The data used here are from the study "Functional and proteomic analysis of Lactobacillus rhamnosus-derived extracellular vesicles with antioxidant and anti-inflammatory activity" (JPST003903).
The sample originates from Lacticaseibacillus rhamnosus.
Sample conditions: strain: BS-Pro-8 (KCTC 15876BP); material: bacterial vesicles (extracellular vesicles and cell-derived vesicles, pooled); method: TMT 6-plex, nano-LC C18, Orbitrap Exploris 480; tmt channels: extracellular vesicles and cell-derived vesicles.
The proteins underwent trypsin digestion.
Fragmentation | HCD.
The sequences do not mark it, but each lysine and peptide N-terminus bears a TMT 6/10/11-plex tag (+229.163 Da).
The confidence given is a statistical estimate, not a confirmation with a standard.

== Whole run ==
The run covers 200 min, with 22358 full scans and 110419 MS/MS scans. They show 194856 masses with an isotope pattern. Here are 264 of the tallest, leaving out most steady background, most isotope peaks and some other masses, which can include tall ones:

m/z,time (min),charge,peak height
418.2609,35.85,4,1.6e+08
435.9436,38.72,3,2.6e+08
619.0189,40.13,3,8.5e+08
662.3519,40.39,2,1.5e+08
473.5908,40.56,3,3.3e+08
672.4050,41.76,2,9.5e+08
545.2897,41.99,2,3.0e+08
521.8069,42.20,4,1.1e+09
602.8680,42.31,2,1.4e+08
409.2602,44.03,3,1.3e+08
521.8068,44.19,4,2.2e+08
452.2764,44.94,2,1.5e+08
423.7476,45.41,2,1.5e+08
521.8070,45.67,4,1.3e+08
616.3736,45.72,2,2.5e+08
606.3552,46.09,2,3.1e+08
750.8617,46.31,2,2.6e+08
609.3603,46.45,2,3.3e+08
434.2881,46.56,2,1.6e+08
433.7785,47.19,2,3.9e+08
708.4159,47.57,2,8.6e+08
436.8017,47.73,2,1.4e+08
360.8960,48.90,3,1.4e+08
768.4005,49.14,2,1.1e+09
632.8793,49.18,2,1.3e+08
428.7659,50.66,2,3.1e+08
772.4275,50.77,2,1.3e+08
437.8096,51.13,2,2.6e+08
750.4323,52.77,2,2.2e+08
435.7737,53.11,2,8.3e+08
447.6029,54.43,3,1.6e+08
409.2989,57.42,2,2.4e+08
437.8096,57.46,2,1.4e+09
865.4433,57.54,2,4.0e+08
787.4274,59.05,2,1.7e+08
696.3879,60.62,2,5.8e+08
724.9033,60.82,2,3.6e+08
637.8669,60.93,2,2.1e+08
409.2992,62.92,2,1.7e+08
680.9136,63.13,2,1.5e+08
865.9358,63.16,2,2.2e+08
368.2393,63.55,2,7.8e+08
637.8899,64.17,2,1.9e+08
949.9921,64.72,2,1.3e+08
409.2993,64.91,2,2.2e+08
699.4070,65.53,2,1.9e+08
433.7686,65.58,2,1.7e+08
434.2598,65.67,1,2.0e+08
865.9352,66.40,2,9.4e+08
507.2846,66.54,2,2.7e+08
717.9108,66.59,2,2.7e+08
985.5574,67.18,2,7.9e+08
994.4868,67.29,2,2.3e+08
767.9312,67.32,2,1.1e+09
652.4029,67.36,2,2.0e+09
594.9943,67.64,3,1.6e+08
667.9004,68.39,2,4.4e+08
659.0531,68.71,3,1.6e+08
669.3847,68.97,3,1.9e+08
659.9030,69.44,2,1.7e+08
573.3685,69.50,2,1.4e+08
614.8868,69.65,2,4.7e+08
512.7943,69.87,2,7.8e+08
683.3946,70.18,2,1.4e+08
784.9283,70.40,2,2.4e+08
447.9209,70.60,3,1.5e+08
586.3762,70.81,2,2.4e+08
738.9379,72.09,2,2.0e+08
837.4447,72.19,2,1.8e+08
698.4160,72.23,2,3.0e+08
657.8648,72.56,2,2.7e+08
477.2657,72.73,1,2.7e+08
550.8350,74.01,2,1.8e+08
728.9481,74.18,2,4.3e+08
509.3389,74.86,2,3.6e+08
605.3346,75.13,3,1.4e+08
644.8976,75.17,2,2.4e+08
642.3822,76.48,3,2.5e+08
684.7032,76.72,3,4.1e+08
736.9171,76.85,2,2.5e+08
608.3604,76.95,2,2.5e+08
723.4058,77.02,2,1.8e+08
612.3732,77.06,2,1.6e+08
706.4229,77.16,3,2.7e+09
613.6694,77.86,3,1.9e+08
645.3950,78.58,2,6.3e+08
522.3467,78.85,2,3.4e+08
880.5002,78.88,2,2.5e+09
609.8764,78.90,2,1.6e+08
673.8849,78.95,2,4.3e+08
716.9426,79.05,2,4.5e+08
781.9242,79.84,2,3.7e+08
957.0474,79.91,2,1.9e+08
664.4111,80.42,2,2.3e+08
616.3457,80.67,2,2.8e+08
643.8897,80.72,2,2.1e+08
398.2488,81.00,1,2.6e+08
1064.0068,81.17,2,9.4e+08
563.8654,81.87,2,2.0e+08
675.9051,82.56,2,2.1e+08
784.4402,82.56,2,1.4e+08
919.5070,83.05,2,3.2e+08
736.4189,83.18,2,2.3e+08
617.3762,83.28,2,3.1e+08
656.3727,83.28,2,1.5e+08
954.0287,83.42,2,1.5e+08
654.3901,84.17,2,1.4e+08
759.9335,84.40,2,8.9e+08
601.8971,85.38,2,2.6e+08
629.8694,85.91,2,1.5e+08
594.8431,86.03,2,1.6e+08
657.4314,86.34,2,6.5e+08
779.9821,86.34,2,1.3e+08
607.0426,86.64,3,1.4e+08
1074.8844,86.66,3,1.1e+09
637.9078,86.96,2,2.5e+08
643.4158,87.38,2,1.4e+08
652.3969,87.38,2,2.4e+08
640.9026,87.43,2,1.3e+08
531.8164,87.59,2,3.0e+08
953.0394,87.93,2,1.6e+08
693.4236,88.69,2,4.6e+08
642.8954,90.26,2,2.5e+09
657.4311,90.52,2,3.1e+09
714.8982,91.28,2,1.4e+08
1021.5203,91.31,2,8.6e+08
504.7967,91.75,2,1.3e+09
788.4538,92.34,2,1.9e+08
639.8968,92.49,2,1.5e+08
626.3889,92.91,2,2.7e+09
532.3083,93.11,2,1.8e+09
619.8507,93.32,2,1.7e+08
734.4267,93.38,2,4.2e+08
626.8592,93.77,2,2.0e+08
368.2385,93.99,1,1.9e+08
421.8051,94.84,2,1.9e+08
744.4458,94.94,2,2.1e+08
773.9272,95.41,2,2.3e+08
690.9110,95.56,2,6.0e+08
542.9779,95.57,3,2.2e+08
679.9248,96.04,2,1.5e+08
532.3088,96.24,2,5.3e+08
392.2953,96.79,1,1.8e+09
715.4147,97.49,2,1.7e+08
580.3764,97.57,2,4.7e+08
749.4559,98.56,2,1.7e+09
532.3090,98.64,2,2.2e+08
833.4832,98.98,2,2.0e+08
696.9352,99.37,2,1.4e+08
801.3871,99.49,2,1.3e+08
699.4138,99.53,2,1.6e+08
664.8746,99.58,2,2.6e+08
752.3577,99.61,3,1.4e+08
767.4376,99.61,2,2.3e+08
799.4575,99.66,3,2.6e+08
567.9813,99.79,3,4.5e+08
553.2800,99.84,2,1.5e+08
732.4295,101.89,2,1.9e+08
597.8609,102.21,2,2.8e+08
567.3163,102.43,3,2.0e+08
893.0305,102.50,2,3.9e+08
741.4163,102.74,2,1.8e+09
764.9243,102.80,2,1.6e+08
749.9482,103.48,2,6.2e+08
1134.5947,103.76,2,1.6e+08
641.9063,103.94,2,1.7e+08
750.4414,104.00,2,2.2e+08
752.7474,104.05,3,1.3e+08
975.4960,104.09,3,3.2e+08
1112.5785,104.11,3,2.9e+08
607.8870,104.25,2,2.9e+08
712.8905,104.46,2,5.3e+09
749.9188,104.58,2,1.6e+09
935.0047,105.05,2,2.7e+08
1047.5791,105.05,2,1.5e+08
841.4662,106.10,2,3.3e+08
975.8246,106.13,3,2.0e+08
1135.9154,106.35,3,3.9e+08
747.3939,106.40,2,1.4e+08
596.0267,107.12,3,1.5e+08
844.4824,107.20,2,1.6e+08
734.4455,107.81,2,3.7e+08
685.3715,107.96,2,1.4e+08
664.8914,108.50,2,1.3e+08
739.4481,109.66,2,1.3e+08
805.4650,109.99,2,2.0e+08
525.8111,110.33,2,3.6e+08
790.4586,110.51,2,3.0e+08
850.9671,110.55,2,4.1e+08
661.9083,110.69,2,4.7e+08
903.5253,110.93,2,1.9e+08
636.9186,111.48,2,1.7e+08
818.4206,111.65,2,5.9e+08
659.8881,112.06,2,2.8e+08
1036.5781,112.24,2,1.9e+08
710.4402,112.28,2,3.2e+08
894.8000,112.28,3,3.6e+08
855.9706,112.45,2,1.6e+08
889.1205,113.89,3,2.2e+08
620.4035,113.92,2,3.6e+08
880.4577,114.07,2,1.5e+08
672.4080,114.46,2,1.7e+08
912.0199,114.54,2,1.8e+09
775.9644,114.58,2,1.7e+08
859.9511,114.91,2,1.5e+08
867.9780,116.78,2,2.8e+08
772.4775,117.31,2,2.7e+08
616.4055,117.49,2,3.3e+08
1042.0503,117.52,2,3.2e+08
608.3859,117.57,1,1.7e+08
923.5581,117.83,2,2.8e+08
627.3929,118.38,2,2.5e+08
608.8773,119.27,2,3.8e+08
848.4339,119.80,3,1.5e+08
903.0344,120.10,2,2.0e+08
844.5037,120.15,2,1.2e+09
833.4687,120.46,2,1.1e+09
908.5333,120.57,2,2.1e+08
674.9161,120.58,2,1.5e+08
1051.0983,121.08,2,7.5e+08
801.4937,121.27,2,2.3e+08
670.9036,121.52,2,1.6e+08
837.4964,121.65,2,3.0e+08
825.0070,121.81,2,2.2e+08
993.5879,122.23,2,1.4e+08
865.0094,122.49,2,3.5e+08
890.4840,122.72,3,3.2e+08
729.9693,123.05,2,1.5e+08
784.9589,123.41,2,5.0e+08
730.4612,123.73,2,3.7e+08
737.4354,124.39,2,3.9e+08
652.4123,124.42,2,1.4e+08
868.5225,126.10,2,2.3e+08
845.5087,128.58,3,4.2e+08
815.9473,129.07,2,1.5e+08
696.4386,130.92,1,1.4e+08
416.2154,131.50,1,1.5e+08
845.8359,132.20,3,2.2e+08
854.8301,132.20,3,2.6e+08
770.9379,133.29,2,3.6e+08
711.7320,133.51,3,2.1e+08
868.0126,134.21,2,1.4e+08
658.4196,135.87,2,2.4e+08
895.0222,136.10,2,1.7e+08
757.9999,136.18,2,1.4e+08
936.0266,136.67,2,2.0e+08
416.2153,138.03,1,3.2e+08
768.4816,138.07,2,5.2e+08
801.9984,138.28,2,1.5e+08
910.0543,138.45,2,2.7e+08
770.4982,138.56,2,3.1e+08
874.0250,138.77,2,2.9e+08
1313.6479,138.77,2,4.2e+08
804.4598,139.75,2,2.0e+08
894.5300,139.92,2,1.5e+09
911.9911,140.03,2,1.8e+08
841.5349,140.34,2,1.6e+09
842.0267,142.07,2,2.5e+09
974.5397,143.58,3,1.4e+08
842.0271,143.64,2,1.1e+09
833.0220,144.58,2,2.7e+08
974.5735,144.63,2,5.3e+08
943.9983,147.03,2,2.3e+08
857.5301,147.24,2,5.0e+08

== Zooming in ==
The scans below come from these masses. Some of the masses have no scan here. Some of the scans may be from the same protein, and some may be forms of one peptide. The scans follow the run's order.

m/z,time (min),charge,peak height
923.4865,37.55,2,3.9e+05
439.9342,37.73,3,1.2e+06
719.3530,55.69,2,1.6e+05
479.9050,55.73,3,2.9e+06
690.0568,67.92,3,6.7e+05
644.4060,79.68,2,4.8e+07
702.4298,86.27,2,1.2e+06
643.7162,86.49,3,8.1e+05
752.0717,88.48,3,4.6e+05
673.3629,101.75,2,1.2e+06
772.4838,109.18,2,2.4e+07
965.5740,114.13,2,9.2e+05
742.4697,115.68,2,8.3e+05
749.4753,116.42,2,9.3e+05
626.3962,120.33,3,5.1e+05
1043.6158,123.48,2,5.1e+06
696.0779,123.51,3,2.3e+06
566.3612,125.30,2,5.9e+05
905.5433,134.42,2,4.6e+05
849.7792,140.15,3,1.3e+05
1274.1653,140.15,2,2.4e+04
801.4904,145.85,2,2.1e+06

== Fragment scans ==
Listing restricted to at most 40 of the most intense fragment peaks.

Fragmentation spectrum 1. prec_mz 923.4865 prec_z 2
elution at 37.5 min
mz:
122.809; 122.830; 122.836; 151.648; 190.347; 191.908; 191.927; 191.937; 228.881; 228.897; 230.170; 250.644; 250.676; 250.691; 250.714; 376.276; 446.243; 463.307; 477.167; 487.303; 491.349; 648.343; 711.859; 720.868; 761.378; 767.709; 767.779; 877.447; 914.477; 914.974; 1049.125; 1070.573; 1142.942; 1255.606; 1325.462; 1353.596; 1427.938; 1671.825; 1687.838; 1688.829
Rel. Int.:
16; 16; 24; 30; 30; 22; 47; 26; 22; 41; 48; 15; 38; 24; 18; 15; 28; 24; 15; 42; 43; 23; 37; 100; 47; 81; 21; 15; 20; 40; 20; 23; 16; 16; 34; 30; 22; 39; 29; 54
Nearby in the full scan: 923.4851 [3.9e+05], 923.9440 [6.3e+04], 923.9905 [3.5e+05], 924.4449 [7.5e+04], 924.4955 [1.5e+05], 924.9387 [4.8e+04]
Suggested sequence: SETTGATSYQQSK
Match confidence: 0.99
Not ruled out: n/a
From: ABC transporter ATP-binding protein (E6L36_03575, A0A7X2J6I2)
Assignments:
230.170	intact tag
376.276	y1+
446.243	b2+
463.307	y2+
648.343	b4+
877.447	b7+
914.477	parent-H2O++
914.974	parent-NH3++
1070.573	y7+
1255.606	b10+

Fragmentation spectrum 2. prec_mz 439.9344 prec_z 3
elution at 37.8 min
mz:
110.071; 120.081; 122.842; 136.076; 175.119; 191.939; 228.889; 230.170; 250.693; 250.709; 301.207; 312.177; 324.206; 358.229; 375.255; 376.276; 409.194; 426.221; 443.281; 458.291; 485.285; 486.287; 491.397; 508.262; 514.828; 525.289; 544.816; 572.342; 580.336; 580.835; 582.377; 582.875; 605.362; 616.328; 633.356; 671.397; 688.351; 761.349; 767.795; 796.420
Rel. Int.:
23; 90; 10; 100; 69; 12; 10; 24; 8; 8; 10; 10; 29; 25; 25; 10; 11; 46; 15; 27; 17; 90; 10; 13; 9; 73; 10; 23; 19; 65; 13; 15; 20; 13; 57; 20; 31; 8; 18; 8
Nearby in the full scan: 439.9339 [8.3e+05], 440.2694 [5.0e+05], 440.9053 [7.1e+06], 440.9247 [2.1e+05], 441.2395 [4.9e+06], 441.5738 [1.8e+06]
Suggested sequence: NVIDKDR
Match confidence: 0.45
Not ruled out: other [0.55]
From: Rqc2 homolog RqcH (rqcH, A0AAP8J2V0), if the peptide is right
Assignments:
175.119	y1+
230.170	intact tag
324.206	y3++
443.281	b2+
514.828	b5++
572.342	b6++
671.397	b4+
Apparently also in the isolation window: AGQFYVNHR (3+, m/z 440.91): y2+ 312.177, b2+ 358.229, y3+ 426.221, b3+ 486.287, y4+ 525.289, b4+ 633.356, y5+ 688.351, b5+ 796.420

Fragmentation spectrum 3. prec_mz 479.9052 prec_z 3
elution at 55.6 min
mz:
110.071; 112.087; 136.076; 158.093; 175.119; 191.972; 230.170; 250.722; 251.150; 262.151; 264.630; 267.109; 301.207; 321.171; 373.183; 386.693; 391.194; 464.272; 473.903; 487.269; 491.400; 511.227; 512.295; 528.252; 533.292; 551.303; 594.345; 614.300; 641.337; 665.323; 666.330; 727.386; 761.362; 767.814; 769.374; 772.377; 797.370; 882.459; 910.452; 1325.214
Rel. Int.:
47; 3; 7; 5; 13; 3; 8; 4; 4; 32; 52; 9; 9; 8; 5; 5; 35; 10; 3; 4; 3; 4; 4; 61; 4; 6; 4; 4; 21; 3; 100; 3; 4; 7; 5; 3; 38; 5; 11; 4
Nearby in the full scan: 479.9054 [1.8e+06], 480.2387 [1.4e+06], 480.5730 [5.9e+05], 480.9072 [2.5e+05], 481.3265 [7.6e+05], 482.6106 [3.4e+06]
Suggested sequence: AYSDMLHESR
Match confidence: 0.99
Not ruled out: n/a
From: UPF0145 protein BWR10_02855 (BWR10_02855, A0A171J3E9)
Assignments:
110.071	H immonium
112.087	R-NH3 immonium
136.076	Y immonium
158.093	y1-NH3+
175.119	y1+
230.170	intact tag
251.150	int LH
262.151	y2+
264.630	y4++
267.109	int HE
301.207	b1+
321.171	y5++
373.183	y3-H2O+
386.693	y6++
391.194	y3+
464.272	b2+
473.903	parent-H2O+++
511.227	y4-NH3+
528.252	y4+
533.292	b3-H2O+
551.303	b3+
641.337	y5+
666.330	b4+
769.374	a5+
772.377	y6+
797.370	b5+
882.459	a6+
910.452	b6+

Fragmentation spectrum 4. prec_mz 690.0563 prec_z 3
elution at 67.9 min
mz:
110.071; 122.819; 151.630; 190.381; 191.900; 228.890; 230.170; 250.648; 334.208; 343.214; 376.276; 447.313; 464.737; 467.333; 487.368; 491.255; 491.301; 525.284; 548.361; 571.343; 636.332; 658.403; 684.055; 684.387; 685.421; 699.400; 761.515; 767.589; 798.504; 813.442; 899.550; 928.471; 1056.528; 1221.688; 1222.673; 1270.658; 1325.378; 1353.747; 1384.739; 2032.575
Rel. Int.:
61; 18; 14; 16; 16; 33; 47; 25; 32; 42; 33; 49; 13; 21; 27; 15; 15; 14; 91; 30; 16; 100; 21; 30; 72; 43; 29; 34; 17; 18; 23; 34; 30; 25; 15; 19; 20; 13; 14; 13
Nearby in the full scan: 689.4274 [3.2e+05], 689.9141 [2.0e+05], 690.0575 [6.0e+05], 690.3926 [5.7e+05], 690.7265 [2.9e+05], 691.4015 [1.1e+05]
Suggested sequence: NNLQNDQLTLHTAK
Match confidence: 0.99
Not ruled out: n/a
From: Rqc2 homolog RqcH (rqcH, A0AAP8J2V0)
Assignments:
110.071	H immonium
230.170	intact tag
334.208	y4-H2O++
343.214	y4++
376.276	y1+
447.313	y2+
548.361	y3+
571.343	b3+
684.055	parent-H2O+++
684.387	parent-NH3+++
685.421	y4+
699.400	b4+
798.504	y5+
813.442	b5+
899.550	y6+
928.471	b6+
1056.528	b7+
1270.658	b9+

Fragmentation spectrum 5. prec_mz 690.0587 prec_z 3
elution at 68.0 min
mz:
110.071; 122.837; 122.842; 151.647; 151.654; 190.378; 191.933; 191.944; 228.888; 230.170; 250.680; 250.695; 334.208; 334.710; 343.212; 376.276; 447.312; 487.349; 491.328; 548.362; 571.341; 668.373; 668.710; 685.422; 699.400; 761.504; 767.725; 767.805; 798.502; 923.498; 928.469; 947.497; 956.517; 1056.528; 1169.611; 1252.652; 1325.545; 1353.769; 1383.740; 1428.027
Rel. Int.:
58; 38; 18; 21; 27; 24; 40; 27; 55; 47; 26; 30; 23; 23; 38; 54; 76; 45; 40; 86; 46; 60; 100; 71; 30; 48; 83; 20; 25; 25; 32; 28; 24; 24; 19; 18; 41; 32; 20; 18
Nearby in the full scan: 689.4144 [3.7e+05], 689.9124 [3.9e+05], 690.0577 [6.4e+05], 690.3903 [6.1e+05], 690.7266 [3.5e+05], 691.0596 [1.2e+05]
Same precursor as scan 4 and at about the same time. Shared peaks include scan 4's b6+, b7+, y1+, y2+, y3+, y4+, y4++ and y5+.
Suggested sequence: NNLQNDQLTLHTAK
Match confidence: 0.99
Not ruled out: n/a
From: Rqc2 homolog RqcH (rqcH, A0AAP8J2V0)
Assignments:
110.071	H immonium
230.170	intact tag
334.208	y4-H2O++
343.212	y4++
376.276	y1+
447.312	y2+
548.362	y3+
571.341	b3+
685.422	y4+
699.400	b4+
798.502	y5+
928.469	b6+
1056.528	b7+
1169.611	b8+
1252.652	b9-H2O+
1383.740	b10+

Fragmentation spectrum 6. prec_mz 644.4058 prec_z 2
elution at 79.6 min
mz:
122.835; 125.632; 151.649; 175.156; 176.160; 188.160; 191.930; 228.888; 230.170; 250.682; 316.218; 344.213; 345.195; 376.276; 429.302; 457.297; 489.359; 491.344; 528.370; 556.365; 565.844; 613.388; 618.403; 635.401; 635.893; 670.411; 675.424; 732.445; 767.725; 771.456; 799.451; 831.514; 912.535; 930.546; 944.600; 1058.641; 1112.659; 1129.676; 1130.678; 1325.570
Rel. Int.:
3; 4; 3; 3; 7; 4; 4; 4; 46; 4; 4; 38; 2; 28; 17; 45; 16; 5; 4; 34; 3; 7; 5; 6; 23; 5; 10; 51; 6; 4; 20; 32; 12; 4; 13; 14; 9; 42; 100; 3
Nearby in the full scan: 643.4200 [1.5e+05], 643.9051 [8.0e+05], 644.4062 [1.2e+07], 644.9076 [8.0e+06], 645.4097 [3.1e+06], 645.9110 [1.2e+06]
Suggested sequence: NLVGGEIK
Match confidence: 0.99
Not ruled out: n/a
From: UPF0145 protein BWR10_02855 (BWR10_02855, A0A171J3E9)
Assignments:
230.170	intact tag
316.218	a1+
344.213	b1+
376.276	y1+
429.302	a2+
457.297	b2+
489.359	y2+
528.370	a3+
556.365	b3+
613.388	b4+
618.403	y3+
635.401	parent-H2O++
635.893	parent-NH3++
670.411	b5+
675.424	y4+
732.445	y5+
771.456	a6+
799.451	b6+
831.514	y6+
912.535	b7+
944.600	y7+

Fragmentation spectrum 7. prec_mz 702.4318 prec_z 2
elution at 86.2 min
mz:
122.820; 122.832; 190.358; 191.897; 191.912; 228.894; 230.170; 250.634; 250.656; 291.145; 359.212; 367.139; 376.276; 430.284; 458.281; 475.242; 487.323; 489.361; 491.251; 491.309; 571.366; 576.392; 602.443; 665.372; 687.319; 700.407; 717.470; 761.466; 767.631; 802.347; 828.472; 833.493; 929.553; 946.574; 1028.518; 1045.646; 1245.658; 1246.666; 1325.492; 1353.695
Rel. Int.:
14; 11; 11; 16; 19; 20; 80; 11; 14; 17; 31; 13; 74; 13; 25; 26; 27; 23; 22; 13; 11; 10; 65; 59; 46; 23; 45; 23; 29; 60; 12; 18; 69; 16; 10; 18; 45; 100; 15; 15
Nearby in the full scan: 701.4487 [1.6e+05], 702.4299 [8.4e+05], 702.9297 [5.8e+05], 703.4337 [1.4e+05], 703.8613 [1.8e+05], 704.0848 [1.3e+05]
Suggested sequence: EVLEQSLK
Match confidence: 0.99
Not ruled out: n/a
From: ABC transporter ATP-binding protein (E6L36_03575, A0A7X2J6I2)
Assignments:
230.170	intact tag
359.212	b1+
376.276	y1+
430.284	a2+
458.281	b2+
489.361	y2+
571.366	b3+
576.392	y3+
700.407	b4+
828.472	b5+
833.493	y5+
929.553	y6-NH3+
946.574	y6+
1045.646	y7+

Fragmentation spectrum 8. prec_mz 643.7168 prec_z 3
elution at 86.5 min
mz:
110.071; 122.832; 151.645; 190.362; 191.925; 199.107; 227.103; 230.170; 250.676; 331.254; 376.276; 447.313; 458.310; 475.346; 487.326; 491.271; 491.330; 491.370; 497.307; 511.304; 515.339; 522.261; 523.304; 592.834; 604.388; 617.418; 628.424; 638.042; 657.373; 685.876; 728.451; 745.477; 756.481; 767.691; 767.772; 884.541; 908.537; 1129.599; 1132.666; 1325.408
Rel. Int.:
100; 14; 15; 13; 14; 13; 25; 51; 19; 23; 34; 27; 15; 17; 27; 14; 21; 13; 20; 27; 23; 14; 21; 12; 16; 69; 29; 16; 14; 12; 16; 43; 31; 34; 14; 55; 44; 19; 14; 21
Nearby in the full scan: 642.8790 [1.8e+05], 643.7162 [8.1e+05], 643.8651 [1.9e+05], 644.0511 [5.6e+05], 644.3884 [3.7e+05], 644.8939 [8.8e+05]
Suggested sequence: ATLLQQHYQGLAK
Match confidence: 0.99
Not ruled out: n/a
From: Rqc2 homolog RqcH (rqcH, A0AAP8J2V0)
Assignments:
110.071	H immonium
230.170	intact tag
376.276	y1+
447.313	y2+
511.304	b7++
515.339	b3+
523.304	y7++
592.834	b8++
617.418	y4+
628.424	b4+
638.042	parent-NH3+++
728.451	y5-NH3+
745.477	y5+
756.481	b5+
884.541	b6+
908.537	y6+

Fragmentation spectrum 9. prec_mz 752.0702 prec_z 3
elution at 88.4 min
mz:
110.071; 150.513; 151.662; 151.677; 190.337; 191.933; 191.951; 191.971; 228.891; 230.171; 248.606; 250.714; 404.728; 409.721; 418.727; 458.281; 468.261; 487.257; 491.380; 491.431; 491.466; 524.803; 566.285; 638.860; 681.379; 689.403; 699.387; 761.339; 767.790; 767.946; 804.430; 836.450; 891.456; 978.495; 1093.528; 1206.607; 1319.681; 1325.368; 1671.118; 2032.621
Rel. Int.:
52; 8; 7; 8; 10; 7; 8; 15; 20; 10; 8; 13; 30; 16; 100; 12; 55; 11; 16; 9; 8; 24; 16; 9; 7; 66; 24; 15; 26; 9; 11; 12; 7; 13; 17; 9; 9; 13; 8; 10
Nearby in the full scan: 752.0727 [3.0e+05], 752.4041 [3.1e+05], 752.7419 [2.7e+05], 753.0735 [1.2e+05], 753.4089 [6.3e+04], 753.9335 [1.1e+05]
Suggested sequence: DIPGSHVIIDSSDPSEK
Match confidence: 0.99
Not ruled out: n/a
From: Rqc2 homolog RqcH (rqcH, A0AAP8J2V0)
Assignments:
110.071	H immonium
230.171	intact tag
409.721	b6-H2O++
418.727	b6++
458.281	b2+
468.261	b7++
524.803	b8++
638.860	b10++
681.379	b5-H2O+
689.403	y4+
699.387	b5+
804.430	y5+
836.450	b6+
891.456	y6+
978.495	y7+
1093.528	y8+
1206.607	y9+
1319.681	y10+

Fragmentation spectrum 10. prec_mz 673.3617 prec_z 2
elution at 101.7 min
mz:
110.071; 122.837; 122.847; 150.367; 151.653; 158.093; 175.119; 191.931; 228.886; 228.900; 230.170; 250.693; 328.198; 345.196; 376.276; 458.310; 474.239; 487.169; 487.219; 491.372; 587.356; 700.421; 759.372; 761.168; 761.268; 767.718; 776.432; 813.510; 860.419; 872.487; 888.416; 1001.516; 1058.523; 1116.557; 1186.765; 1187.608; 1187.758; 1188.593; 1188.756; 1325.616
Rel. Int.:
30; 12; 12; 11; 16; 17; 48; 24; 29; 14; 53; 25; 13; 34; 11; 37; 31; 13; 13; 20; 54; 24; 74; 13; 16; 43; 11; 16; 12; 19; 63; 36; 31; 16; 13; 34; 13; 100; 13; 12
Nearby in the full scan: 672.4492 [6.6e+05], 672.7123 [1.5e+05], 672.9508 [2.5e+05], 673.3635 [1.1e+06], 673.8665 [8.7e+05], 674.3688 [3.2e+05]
Suggested sequence: DELGDELGLR
Match confidence: 0.99
Not ruled out: n/a
From: Rqc2 homolog RqcH (rqcH, A0AAP8J2V0)
Assignments:
158.093	y1-NH3+
175.119	y1+
230.170	intact tag
328.198	y3-NH3+
345.196	b1+
458.310	y4+
474.239	b2+
587.356	y5+
759.372	b5+
860.419	a6+
872.487	y8+
888.416	b6+
1001.516	b7+
1058.523	b8+

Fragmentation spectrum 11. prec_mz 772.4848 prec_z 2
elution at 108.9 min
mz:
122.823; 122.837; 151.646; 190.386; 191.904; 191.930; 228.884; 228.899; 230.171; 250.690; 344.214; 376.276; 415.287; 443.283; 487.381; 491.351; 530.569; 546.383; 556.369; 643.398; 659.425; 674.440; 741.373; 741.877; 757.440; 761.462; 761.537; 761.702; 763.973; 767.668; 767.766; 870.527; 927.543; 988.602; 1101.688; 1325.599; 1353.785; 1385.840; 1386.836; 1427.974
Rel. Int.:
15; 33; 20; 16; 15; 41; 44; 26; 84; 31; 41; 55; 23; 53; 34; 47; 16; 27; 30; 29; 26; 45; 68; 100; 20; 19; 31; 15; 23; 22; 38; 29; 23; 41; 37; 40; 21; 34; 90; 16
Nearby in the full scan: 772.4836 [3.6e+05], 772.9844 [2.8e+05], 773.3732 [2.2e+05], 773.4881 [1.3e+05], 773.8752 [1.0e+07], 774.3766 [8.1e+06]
Suggested sequence: NVISNIGAGLK
Match confidence: 0.99
Not ruled out: n/a
From: UPF0145 protein BWR10_02855 (BWR10_02855, A0A171J3E9)
Assignments:
230.171	intact tag
344.214	b1+
376.276	y1+
415.287	a2+
443.283	b2+
546.383	y3+
556.369	b3+
643.398	b4+
674.440	y5+
757.440	b5+
763.973	parent-NH3++
870.527	b6+
927.543	b7+
988.602	y8+
1101.688	y9+

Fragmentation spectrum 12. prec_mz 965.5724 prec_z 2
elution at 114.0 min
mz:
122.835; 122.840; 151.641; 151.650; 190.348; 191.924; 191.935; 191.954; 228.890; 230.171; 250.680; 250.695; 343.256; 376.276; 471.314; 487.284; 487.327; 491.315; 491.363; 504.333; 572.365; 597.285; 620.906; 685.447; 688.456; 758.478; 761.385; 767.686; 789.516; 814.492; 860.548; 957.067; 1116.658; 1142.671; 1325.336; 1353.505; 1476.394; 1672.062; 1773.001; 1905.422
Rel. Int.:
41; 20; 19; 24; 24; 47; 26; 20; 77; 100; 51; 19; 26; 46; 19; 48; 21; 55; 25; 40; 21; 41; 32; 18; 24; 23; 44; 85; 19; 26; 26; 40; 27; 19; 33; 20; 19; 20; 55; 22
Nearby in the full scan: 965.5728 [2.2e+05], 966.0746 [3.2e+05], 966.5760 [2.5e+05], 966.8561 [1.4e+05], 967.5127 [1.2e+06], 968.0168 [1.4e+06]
Suggested sequence: LQTLEQQATAIQK
Match confidence: 0.99
Not ruled out: n/a
From: ABC transporter ATP-binding protein (E6L36_03575, A0A7X2J6I2)
Assignments:
230.171	intact tag
343.256	b1+
376.276	y1+
471.314	b2+
504.333	y2+
572.365	b3+
685.447	b4+
688.456	y4+
789.516	y5+
814.492	b5+
860.548	y6+
957.067	parent-NH3++
1116.658	y8+

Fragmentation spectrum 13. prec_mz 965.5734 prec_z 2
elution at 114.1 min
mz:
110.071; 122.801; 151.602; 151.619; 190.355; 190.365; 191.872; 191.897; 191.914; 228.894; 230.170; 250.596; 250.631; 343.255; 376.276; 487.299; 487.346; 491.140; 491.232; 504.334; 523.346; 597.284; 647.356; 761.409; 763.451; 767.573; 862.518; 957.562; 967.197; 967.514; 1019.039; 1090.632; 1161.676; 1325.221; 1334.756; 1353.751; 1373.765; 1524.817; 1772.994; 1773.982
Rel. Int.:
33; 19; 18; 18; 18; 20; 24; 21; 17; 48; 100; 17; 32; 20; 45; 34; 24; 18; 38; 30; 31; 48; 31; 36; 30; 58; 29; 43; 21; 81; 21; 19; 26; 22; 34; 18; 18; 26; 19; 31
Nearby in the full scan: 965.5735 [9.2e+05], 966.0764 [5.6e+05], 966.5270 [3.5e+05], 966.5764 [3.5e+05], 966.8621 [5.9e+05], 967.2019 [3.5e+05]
The same precursor as scan 12 and at about the same time. Shared peaks include that scan's b1+, y1+ and y2+.
Suggested sequence: LQTLEQQATAIQK
Match confidence: 0.90
Not ruled out: n/a
From: ABC transporter ATP-binding protein (E6L36_03575, A0A7X2J6I2)
Assignments:
230.170	intact tag
343.255	b1+
376.276	y1+
487.299	y2-NH3+
504.334	y2+
Apparently also in the isolation window: SQTTPAIAFNLPEHAEVVSQTAK (3+, m/z 966.53): b4+ 647.356, y5+ 763.451, y6+ 862.518, y8+ 1090.632, b11+ 1373.765, y12+ 1524.817

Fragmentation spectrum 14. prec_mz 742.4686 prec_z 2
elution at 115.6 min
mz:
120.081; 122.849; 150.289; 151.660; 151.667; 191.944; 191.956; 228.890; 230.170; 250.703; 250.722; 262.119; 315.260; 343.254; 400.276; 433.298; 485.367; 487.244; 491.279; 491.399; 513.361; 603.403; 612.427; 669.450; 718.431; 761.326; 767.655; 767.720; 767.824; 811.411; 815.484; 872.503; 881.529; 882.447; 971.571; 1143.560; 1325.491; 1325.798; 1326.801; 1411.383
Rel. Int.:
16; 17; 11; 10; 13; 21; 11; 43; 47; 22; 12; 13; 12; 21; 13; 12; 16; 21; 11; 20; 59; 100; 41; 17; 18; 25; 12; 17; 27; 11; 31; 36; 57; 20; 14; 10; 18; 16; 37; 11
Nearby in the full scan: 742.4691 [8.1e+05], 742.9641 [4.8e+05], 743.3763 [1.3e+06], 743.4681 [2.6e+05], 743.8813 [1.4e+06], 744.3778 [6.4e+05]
Suggested sequence: IGLVGPN(deam)GIGK
Match confidence: 0.99
Not ruled out: n/a
From: ABC transporter ATP-binding protein (E6L36_03575, A0A7X2J6I2)
Assignments:
230.170	intact tag
315.260	a1+
343.254	b1+
400.276	b2+
433.298	y2+
485.367	a3+
513.361	b3+
603.403	y4+
612.427	b4+
669.450	b5+
718.431	y5+
815.484	y6+
872.503	y7+
881.529	b7+
971.571	y8+

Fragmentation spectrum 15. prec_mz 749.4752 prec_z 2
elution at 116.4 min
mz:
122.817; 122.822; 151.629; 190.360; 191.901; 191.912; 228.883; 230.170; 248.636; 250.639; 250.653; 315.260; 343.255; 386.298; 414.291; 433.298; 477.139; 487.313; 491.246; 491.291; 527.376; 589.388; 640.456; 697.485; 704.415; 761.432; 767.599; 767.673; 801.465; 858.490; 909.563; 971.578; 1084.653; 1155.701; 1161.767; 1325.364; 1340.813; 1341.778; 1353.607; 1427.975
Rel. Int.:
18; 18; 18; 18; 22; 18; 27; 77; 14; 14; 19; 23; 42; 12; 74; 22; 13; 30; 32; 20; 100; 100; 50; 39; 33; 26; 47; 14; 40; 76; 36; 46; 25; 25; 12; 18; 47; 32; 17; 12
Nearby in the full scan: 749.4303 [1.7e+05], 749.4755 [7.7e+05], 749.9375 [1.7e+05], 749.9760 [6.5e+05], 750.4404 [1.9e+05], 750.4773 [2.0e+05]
Suggested sequence: IAIIGPN(deam)GVGK
Match confidence: 0.99
Not ruled out: n/a
From: ABC transporter ATP-binding protein (E6L36_03575, A0A7X2J6I2)
Assignments:
230.170	intact tag
315.260	a1+
343.255	b1+
386.298	a2+
414.291	b2+
433.298	y2+
527.376	b3+
589.388	y4+
640.456	b4+
697.485	b5+
704.415	y5+
801.465	y6+
858.490	y7+
909.563	b7+
971.578	y8+
1084.653	y9+
1155.701	y10+

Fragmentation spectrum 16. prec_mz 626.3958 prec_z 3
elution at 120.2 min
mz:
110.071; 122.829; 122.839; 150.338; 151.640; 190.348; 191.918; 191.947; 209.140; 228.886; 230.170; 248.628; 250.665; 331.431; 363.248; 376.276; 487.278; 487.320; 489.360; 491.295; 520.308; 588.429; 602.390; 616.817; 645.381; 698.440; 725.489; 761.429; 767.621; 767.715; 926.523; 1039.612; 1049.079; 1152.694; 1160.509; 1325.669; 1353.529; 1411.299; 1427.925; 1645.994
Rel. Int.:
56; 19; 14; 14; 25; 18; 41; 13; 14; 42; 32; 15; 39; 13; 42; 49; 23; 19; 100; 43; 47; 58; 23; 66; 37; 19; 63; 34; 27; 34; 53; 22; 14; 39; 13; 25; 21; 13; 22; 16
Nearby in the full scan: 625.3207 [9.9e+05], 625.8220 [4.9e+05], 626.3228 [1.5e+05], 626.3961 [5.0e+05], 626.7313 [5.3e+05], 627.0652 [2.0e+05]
Suggested sequence: VLQQGGNLIHVIK
Match confidence: 0.99
Not ruled out: n/a
From: Rqc2 homolog RqcH (rqcH, A0AAP8J2V0)
Assignments:
110.071	H immonium
230.170	intact tag
363.248	y4++
376.276	y1+
489.360	y2+
588.429	y3+
645.381	b10++
698.440	b4+
725.489	y4+
926.523	b7+
1039.612	b8+
1152.694	b9+

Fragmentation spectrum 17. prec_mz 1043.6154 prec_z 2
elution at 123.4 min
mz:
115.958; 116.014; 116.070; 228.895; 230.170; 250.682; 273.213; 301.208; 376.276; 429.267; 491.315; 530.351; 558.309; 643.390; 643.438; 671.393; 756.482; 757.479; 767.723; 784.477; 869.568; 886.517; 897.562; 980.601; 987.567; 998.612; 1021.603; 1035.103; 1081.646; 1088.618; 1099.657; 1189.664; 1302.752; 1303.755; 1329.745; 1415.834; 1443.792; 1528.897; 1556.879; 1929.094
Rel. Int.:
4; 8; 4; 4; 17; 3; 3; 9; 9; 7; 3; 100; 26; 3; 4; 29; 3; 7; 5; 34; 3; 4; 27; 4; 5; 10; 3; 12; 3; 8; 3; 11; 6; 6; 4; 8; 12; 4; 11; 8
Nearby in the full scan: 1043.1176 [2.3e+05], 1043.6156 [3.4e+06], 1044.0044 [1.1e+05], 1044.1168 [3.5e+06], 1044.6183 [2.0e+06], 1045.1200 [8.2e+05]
Suggested sequence: AQEILITTTENIPGK
Match confidence: 0.99
Not ruled out: n/a
From: UPF0145 protein BWR10_02855 (BWR10_02855, A0A171J3E9)
Assignments:
230.170	intact tag
273.213	a1+
301.208	b1+
376.276	y1+
429.267	b2+
530.351	y3+
558.309	b3+
643.438	y4+
671.393	b4+
756.482	a5+
757.479	y5+
784.477	b5+
869.568	a6+
886.517	y6+
897.562	b6+
980.601	b7-H2O+
987.567	y7+
998.612	b7+
1035.103	parent-NH3++
1081.646	b8-H2O+
1088.618	y8+
1099.657	b8+
1189.664	y9+
1302.752	y10+
1303.755	y10+ 13C
1329.745	b10+
1415.834	y11+
1443.792	b11+
1556.879	b12+

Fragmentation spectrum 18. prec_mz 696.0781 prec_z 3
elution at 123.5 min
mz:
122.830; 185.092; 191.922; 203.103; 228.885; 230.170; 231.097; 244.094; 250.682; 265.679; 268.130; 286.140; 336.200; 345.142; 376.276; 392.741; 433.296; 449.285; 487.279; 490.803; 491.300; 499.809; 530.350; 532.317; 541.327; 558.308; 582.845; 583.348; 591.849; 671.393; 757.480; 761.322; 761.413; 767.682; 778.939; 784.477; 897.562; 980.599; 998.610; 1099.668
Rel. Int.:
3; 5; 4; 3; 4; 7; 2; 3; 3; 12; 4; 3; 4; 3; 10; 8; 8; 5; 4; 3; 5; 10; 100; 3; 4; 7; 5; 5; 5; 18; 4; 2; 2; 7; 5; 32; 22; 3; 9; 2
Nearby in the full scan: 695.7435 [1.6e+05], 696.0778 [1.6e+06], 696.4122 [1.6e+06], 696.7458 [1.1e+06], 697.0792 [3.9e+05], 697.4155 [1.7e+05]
The same neutral mass as scan 17, in a different charge state and at about the same time. Recurring here: scan 17's b3+, b4+, b5+, b6+, b7+, y1+, y3+ and y5+.
Suggested sequence: AQEILITTTENIPGK
Match confidence: 0.99
Not ruled out: n/a
From: UPF0145 protein BWR10_02855 (BWR10_02855, A0A171J3E9)
Assignments:
185.092	int TT-H2O
203.103	int TT
230.170	intact tag
231.097	int TE
244.094	int EN
265.679	y3++
345.142	int TEN
376.276	y1+
433.296	y2+
530.350	y3+
558.308	b3+
671.393	b4+
757.480	y5+
784.477	b5+
897.562	b6+
980.599	b7-H2O+
998.610	b7+

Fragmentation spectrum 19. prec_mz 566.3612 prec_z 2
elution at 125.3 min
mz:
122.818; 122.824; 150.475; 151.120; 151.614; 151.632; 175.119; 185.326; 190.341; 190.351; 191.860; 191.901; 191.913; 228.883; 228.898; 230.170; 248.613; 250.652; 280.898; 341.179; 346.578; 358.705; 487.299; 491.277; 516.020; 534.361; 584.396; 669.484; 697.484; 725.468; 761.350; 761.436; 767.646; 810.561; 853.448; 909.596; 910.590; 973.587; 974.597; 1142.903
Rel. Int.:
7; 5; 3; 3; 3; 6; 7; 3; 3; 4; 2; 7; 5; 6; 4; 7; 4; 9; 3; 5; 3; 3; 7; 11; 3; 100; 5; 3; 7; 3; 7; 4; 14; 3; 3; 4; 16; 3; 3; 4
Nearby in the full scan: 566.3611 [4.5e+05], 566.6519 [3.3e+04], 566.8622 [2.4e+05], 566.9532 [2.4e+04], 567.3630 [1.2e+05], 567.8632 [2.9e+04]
Suggested sequence: LLQILM(ox)R
Match confidence: 0.70
Not ruled out: other [0.30]
From: Response regulator protein GraR (graR_1, A0A6N2Y6N4), if the peptide is right
Assignments:
175.119	y1+
230.170	intact tag
534.361	parent-CH4SO++
584.396	b3+
669.484	a4+
697.484	b4+
725.468	y6-CH4SO+
810.561	b5+

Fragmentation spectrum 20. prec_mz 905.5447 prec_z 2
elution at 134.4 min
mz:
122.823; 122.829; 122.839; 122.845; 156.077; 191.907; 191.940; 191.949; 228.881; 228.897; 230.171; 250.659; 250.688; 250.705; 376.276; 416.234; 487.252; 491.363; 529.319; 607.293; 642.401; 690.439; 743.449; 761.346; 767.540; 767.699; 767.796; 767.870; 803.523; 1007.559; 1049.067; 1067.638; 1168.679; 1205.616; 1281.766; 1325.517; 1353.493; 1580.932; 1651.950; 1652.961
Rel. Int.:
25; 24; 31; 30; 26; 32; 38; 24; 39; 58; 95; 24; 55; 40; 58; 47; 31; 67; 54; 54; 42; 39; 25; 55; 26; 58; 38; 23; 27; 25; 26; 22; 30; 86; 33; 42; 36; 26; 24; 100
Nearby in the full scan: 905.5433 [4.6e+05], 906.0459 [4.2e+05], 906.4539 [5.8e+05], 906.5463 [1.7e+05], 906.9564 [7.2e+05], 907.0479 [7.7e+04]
Suggested sequence: GEILTTYLSQVK
Match confidence: 0.99
Not ruled out: n/a
From: Rqc2 homolog RqcH (rqcH, A0AAP8J2V0)
Assignments:
230.171	intact tag
376.276	y1+
416.234	b2+
529.319	b3+
642.401	b4+
690.439	y4+
743.449	b5+
803.523	y5+
1007.559	b7+
1067.638	y7+
1168.679	y8+
1281.766	y9+

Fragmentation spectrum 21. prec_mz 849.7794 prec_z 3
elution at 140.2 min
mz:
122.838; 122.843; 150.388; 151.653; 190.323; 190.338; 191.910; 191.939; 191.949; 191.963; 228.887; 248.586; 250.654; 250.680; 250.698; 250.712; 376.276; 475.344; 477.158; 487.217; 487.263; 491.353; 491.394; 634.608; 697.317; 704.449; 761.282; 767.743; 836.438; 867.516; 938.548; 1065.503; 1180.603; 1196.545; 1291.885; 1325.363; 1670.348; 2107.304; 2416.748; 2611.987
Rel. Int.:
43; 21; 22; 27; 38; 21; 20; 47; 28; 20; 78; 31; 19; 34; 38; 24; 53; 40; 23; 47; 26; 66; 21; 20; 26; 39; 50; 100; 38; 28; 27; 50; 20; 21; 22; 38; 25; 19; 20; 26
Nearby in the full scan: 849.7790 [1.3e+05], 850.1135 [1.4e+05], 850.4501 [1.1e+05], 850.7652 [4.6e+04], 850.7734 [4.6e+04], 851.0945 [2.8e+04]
Suggested sequence: FDSGSIGGDMQSVVAYGTAVK
Match confidence: 0.90
Not ruled out: n/a
From: UPF0145 protein BWR10_02855 (BWR10_02855, A0A171J3E9)
Assignments:
376.276	y1+
475.344	y2+
704.449	y5+
836.438	b6+
867.516	y6+
938.548	y7+
1065.503	b9+
1196.545	b10+

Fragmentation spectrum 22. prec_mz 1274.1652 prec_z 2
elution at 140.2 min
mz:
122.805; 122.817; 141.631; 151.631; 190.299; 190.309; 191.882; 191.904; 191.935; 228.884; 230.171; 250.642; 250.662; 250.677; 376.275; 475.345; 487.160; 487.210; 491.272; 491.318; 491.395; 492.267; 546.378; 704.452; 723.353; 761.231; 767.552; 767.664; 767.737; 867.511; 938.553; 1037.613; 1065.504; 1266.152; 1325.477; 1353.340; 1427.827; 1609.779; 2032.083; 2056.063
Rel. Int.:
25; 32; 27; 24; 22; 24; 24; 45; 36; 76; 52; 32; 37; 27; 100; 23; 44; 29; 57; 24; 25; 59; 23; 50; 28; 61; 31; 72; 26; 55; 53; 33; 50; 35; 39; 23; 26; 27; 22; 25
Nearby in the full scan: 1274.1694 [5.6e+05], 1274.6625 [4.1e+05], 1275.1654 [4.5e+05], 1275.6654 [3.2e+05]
Same neutral mass as scan 21, at another charge and at about the same time. Recurring here: that scan's b9+, y1+, y2+, y5+, y6+ and y7+.
Suggested sequence: FDSGSIGGDMQSVVAYGTAVK
Match confidence: 0.99
Not ruled out: n/a
From: UPF0145 protein BWR10_02855 (BWR10_02855, A0A171J3E9)
Assignments:
230.171	intact tag
376.275	y1+
475.345	y2+
492.267	b2+
546.378	y3+
704.452	y5+
723.353	b5+
867.511	y6+
938.553	y7+
1037.613	y8+
1065.504	b9+
1609.779	b14+
2056.063	y19+

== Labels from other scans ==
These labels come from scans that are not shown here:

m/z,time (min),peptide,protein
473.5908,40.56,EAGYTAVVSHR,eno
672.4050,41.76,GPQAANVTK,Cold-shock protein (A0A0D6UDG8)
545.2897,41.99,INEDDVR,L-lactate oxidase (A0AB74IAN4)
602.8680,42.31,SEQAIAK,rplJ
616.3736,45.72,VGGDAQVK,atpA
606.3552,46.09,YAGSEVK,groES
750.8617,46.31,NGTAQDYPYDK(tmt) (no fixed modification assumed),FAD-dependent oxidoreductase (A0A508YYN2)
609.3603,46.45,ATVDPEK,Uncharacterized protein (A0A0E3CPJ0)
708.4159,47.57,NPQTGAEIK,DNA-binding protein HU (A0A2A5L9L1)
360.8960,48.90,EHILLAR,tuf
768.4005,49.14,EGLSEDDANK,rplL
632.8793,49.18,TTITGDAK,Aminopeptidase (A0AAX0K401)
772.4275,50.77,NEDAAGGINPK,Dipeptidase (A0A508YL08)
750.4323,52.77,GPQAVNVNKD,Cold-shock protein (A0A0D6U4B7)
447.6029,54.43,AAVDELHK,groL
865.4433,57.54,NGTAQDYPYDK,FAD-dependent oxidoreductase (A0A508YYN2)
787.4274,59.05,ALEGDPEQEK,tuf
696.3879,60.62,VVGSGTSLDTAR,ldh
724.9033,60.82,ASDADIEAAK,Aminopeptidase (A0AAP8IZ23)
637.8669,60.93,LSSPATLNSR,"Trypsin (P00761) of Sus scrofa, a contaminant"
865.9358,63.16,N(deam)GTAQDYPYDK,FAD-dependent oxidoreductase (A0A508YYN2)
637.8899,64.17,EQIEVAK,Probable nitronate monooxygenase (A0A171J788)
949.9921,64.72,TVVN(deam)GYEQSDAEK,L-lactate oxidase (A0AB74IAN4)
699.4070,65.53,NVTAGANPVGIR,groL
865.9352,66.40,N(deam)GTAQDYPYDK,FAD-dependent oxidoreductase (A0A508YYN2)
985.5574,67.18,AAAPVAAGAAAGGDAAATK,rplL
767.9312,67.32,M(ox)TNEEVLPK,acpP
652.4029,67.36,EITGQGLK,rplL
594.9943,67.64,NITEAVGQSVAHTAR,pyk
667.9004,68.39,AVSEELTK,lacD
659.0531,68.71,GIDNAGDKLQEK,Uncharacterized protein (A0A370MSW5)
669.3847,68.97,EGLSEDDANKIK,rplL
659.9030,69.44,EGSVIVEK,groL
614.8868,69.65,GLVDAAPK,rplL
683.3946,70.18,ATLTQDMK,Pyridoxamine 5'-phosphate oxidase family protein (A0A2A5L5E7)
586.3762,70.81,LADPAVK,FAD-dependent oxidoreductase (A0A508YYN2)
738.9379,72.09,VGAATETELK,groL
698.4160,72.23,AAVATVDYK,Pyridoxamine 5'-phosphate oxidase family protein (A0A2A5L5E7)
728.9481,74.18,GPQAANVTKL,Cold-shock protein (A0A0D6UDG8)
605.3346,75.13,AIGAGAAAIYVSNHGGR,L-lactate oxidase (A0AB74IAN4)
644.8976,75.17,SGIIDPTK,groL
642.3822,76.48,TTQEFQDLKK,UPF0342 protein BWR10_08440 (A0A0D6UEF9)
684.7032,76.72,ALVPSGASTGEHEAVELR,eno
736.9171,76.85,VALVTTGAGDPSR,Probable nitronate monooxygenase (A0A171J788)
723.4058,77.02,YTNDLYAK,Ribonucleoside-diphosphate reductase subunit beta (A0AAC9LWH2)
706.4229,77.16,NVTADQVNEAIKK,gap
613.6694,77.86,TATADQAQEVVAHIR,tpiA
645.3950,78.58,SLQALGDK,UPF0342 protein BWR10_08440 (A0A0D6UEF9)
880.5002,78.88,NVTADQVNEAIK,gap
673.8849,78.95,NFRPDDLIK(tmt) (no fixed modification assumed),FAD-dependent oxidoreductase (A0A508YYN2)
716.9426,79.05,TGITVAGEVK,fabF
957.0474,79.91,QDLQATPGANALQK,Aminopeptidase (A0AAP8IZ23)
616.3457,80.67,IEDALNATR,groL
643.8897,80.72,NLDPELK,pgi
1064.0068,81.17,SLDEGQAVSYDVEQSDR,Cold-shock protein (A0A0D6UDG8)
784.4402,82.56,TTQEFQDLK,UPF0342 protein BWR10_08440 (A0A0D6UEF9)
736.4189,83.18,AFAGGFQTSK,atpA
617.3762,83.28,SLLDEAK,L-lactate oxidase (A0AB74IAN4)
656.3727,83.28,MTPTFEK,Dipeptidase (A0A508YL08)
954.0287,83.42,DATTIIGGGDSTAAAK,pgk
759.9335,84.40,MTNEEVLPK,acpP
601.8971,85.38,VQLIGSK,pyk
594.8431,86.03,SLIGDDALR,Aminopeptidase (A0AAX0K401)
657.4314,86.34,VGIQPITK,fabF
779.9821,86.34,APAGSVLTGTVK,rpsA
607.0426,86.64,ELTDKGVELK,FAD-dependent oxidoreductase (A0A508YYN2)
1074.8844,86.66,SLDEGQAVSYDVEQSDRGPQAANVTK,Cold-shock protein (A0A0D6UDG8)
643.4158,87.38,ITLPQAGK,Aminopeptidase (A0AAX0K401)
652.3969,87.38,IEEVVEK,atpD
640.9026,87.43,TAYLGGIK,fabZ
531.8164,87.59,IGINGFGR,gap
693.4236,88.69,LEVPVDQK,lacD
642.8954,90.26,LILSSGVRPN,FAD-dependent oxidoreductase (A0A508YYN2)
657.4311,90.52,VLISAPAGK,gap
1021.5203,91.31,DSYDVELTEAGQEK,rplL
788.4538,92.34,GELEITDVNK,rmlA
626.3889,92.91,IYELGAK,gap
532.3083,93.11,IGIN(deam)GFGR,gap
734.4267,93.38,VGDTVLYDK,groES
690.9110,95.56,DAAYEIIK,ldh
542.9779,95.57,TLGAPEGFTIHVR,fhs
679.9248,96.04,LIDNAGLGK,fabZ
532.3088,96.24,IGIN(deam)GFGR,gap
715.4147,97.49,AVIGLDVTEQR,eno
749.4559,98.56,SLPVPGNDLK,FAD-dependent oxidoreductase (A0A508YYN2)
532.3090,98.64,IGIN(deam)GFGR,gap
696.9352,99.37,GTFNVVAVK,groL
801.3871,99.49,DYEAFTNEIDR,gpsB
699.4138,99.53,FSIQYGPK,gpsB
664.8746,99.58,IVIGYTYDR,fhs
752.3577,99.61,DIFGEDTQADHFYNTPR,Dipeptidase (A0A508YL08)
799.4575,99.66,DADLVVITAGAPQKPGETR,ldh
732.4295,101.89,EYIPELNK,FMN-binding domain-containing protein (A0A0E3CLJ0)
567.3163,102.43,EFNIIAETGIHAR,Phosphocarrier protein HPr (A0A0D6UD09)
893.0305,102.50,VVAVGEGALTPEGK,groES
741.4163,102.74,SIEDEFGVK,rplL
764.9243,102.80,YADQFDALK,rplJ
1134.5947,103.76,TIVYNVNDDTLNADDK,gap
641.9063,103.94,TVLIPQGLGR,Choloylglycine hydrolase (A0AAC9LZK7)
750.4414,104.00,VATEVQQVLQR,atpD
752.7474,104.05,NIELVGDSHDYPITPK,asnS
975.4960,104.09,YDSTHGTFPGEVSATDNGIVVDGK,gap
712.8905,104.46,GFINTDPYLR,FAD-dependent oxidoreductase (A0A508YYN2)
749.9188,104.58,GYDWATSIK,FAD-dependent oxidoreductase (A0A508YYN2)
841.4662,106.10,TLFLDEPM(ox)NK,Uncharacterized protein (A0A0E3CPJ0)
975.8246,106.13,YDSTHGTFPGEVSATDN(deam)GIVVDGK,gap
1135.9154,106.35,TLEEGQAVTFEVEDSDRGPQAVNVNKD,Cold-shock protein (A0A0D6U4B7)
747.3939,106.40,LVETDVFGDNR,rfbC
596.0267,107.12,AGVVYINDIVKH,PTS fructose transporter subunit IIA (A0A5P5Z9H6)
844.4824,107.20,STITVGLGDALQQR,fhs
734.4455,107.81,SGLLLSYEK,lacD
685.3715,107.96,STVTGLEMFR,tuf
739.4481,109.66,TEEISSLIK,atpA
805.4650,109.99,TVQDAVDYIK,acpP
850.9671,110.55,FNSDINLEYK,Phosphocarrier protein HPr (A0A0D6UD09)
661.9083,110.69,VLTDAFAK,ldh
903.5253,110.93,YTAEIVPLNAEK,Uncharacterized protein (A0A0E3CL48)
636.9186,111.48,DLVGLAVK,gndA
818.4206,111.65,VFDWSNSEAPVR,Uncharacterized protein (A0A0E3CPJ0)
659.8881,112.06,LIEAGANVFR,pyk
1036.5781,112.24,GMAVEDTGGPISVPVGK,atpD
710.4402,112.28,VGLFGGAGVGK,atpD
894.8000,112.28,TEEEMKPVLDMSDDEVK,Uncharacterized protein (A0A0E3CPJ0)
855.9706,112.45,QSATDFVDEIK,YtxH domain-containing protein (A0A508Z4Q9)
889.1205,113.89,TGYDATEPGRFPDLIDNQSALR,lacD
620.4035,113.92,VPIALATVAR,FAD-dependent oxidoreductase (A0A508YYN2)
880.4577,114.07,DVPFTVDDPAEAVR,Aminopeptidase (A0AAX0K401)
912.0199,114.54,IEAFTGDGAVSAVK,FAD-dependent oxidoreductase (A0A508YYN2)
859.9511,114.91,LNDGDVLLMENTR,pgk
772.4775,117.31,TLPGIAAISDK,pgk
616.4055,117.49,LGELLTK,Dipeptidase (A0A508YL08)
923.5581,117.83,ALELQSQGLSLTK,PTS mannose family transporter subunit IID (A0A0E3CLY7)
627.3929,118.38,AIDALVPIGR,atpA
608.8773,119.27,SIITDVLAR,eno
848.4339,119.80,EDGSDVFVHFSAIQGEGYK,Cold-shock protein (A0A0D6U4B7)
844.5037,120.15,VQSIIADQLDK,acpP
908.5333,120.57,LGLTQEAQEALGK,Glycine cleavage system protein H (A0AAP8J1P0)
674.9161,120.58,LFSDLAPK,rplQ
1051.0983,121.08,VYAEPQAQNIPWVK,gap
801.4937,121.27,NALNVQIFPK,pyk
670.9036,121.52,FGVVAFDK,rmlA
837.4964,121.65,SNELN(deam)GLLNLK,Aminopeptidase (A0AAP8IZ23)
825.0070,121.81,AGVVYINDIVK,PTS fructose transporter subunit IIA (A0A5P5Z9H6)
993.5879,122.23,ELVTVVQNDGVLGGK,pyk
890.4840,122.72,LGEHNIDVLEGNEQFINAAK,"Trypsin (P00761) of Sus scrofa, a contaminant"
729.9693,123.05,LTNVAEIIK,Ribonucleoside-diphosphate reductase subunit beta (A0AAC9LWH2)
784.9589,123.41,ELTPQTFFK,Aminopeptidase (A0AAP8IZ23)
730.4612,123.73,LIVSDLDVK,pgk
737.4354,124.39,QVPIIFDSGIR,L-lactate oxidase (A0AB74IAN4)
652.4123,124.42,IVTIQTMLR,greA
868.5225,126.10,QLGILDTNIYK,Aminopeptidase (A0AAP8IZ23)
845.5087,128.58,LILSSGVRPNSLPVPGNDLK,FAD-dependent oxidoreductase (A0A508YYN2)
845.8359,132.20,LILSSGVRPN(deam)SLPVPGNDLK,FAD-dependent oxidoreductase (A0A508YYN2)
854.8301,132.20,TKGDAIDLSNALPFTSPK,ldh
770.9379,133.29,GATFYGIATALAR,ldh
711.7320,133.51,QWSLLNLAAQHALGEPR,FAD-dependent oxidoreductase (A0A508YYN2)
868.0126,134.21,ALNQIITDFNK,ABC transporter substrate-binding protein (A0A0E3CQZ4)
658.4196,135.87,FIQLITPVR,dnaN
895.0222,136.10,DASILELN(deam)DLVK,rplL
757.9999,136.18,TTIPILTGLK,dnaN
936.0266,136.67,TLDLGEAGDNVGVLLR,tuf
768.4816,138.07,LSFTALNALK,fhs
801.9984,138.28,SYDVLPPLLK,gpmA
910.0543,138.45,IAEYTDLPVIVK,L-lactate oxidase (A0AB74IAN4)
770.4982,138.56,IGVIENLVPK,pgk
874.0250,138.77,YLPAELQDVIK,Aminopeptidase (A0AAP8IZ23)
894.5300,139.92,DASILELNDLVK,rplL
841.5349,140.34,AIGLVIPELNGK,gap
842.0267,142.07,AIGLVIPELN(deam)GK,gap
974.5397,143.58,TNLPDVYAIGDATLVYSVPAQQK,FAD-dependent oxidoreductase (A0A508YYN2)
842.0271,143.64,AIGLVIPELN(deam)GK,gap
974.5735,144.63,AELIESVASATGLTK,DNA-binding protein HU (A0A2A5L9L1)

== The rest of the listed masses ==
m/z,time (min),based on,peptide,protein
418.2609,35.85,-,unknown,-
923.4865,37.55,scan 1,SETTGATSYQQSK,ABC transporter ATP-binding protein (A0A7X2J6I2)
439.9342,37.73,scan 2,NVIDKDR (only a guess),"rqcH, if the peptide is right"
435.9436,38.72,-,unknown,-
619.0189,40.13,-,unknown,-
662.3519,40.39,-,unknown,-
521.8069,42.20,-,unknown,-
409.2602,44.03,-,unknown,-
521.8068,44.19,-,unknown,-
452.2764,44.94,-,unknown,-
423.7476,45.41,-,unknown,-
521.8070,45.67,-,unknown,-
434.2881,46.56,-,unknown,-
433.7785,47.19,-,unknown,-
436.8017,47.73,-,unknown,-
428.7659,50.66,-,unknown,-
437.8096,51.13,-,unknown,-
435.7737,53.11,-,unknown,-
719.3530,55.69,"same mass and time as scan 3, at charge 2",AYSDMLHESR,UPF0145 protein BWR10_02855 (A0A171J3E9)
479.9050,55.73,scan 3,AYSDMLHESR,UPF0145 protein BWR10_02855 (A0A171J3E9)
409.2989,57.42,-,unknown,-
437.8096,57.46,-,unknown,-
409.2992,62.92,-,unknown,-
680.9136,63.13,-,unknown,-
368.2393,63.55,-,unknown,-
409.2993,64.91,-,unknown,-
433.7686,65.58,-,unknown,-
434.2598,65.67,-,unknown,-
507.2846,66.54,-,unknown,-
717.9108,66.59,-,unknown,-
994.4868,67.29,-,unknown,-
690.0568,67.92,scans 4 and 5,NNLQNDQLTLHTAK,rqcH
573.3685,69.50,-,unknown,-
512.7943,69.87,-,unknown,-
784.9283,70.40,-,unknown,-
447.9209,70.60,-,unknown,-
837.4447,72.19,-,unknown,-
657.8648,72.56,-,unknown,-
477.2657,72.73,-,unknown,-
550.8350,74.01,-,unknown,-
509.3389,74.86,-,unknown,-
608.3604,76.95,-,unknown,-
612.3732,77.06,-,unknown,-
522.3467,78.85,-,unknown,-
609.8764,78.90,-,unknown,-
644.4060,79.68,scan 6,NLVGGEIK,UPF0145 protein BWR10_02855 (A0A171J3E9)
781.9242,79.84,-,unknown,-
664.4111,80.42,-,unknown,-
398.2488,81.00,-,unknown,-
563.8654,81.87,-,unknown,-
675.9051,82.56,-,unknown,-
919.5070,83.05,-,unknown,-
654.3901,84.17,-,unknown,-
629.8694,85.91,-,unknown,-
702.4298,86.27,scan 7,EVLEQSLK,ABC transporter ATP-binding protein (A0A7X2J6I2)
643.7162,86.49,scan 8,ATLLQQHYQGLAK,rqcH
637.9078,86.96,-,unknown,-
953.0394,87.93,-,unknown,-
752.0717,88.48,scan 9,DIPGSHVIIDSSDPSEK,rqcH
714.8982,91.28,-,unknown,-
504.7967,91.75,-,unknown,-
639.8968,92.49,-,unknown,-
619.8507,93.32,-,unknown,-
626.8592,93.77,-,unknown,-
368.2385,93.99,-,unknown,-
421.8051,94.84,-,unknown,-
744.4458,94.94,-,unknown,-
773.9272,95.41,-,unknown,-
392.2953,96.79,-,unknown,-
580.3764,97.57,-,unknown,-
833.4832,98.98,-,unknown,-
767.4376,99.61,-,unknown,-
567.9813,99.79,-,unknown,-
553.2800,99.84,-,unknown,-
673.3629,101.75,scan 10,DELGDELGLR,rqcH
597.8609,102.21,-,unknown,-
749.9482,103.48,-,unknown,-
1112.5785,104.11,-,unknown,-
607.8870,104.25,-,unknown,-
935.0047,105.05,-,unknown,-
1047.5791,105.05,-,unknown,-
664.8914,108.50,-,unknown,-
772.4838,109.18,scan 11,NVISNIGAGLK,UPF0145 protein BWR10_02855 (A0A171J3E9)
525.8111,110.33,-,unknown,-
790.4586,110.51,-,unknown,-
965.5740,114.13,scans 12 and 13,LQTLEQQATAIQK,ABC transporter ATP-binding protein (A0A7X2J6I2)
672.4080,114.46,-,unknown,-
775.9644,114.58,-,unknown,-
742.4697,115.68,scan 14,IGLVGPN(deam)GIGK,ABC transporter ATP-binding protein (A0A7X2J6I2)
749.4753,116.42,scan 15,IAIIGPN(deam)GVGK,ABC transporter ATP-binding protein (A0A7X2J6I2)
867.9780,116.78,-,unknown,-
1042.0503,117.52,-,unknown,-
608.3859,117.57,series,"probably a PEG-type polymer or detergent, one of a series 44.026 Da apart in neutral mass",-
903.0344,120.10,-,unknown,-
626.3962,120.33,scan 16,VLQQGGNLIHVIK,rqcH
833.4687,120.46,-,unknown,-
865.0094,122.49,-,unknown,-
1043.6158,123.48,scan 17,AQEILITTTENIPGK,UPF0145 protein BWR10_02855 (A0A171J3E9)
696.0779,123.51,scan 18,AQEILITTTENIPGK,UPF0145 protein BWR10_02855 (A0A171J3E9)
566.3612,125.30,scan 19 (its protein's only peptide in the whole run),LLQILM(ox)R (uncertain),"Response regulator protein GraR (A0A6N2Y6N4), if the peptide is right (rests on one peptide)"
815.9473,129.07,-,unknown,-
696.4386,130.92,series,"probably a PEG-type polymer or detergent, one of a series 44.026 Da apart in neutral mass",-
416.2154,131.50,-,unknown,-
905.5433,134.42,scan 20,GEILTTYLSQVK,rqcH
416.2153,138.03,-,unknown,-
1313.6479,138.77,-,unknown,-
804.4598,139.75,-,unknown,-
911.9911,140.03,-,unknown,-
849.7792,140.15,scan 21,FDSGSIGGDMQSVVAYGTAVK,UPF0145 protein BWR10_02855 (A0A171J3E9)
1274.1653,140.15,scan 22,FDSGSIGGDMQSVVAYGTAVK,UPF0145 protein BWR10_02855 (A0A171J3E9)
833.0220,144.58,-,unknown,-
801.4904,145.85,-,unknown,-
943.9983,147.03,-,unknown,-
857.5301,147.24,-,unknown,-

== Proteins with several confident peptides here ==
- Scans 1, 7, 12, 13, 14 and 15: 5 peptides of ABC transporter ATP-binding protein (E6L36_03575, A0A7X2J6I2). These scans cover residues 32-42, 360-370, 485-492, 556-568 and 588-600 of its 650 residues.
- Scans 3, 6, 11, 17, 18, 21 and 22: 5 peptides of UPF0145 protein BWR10_02855 (BWR10_02855, A0A171J3E9). These scans cover residues 2-16, 33-61 and 85-105 of its 108 residues.
- Scans 4, 5, 8, 9, 10, 16 and 20: 6 peptides of Rqc2 homolog RqcH (rqcH, A0AAP8J2V0). These scans cover residues 108-117, 195-207, 282-294, 324-335, 460-473 and 483-499 of its 567 residues. Scan 2 may belong here too.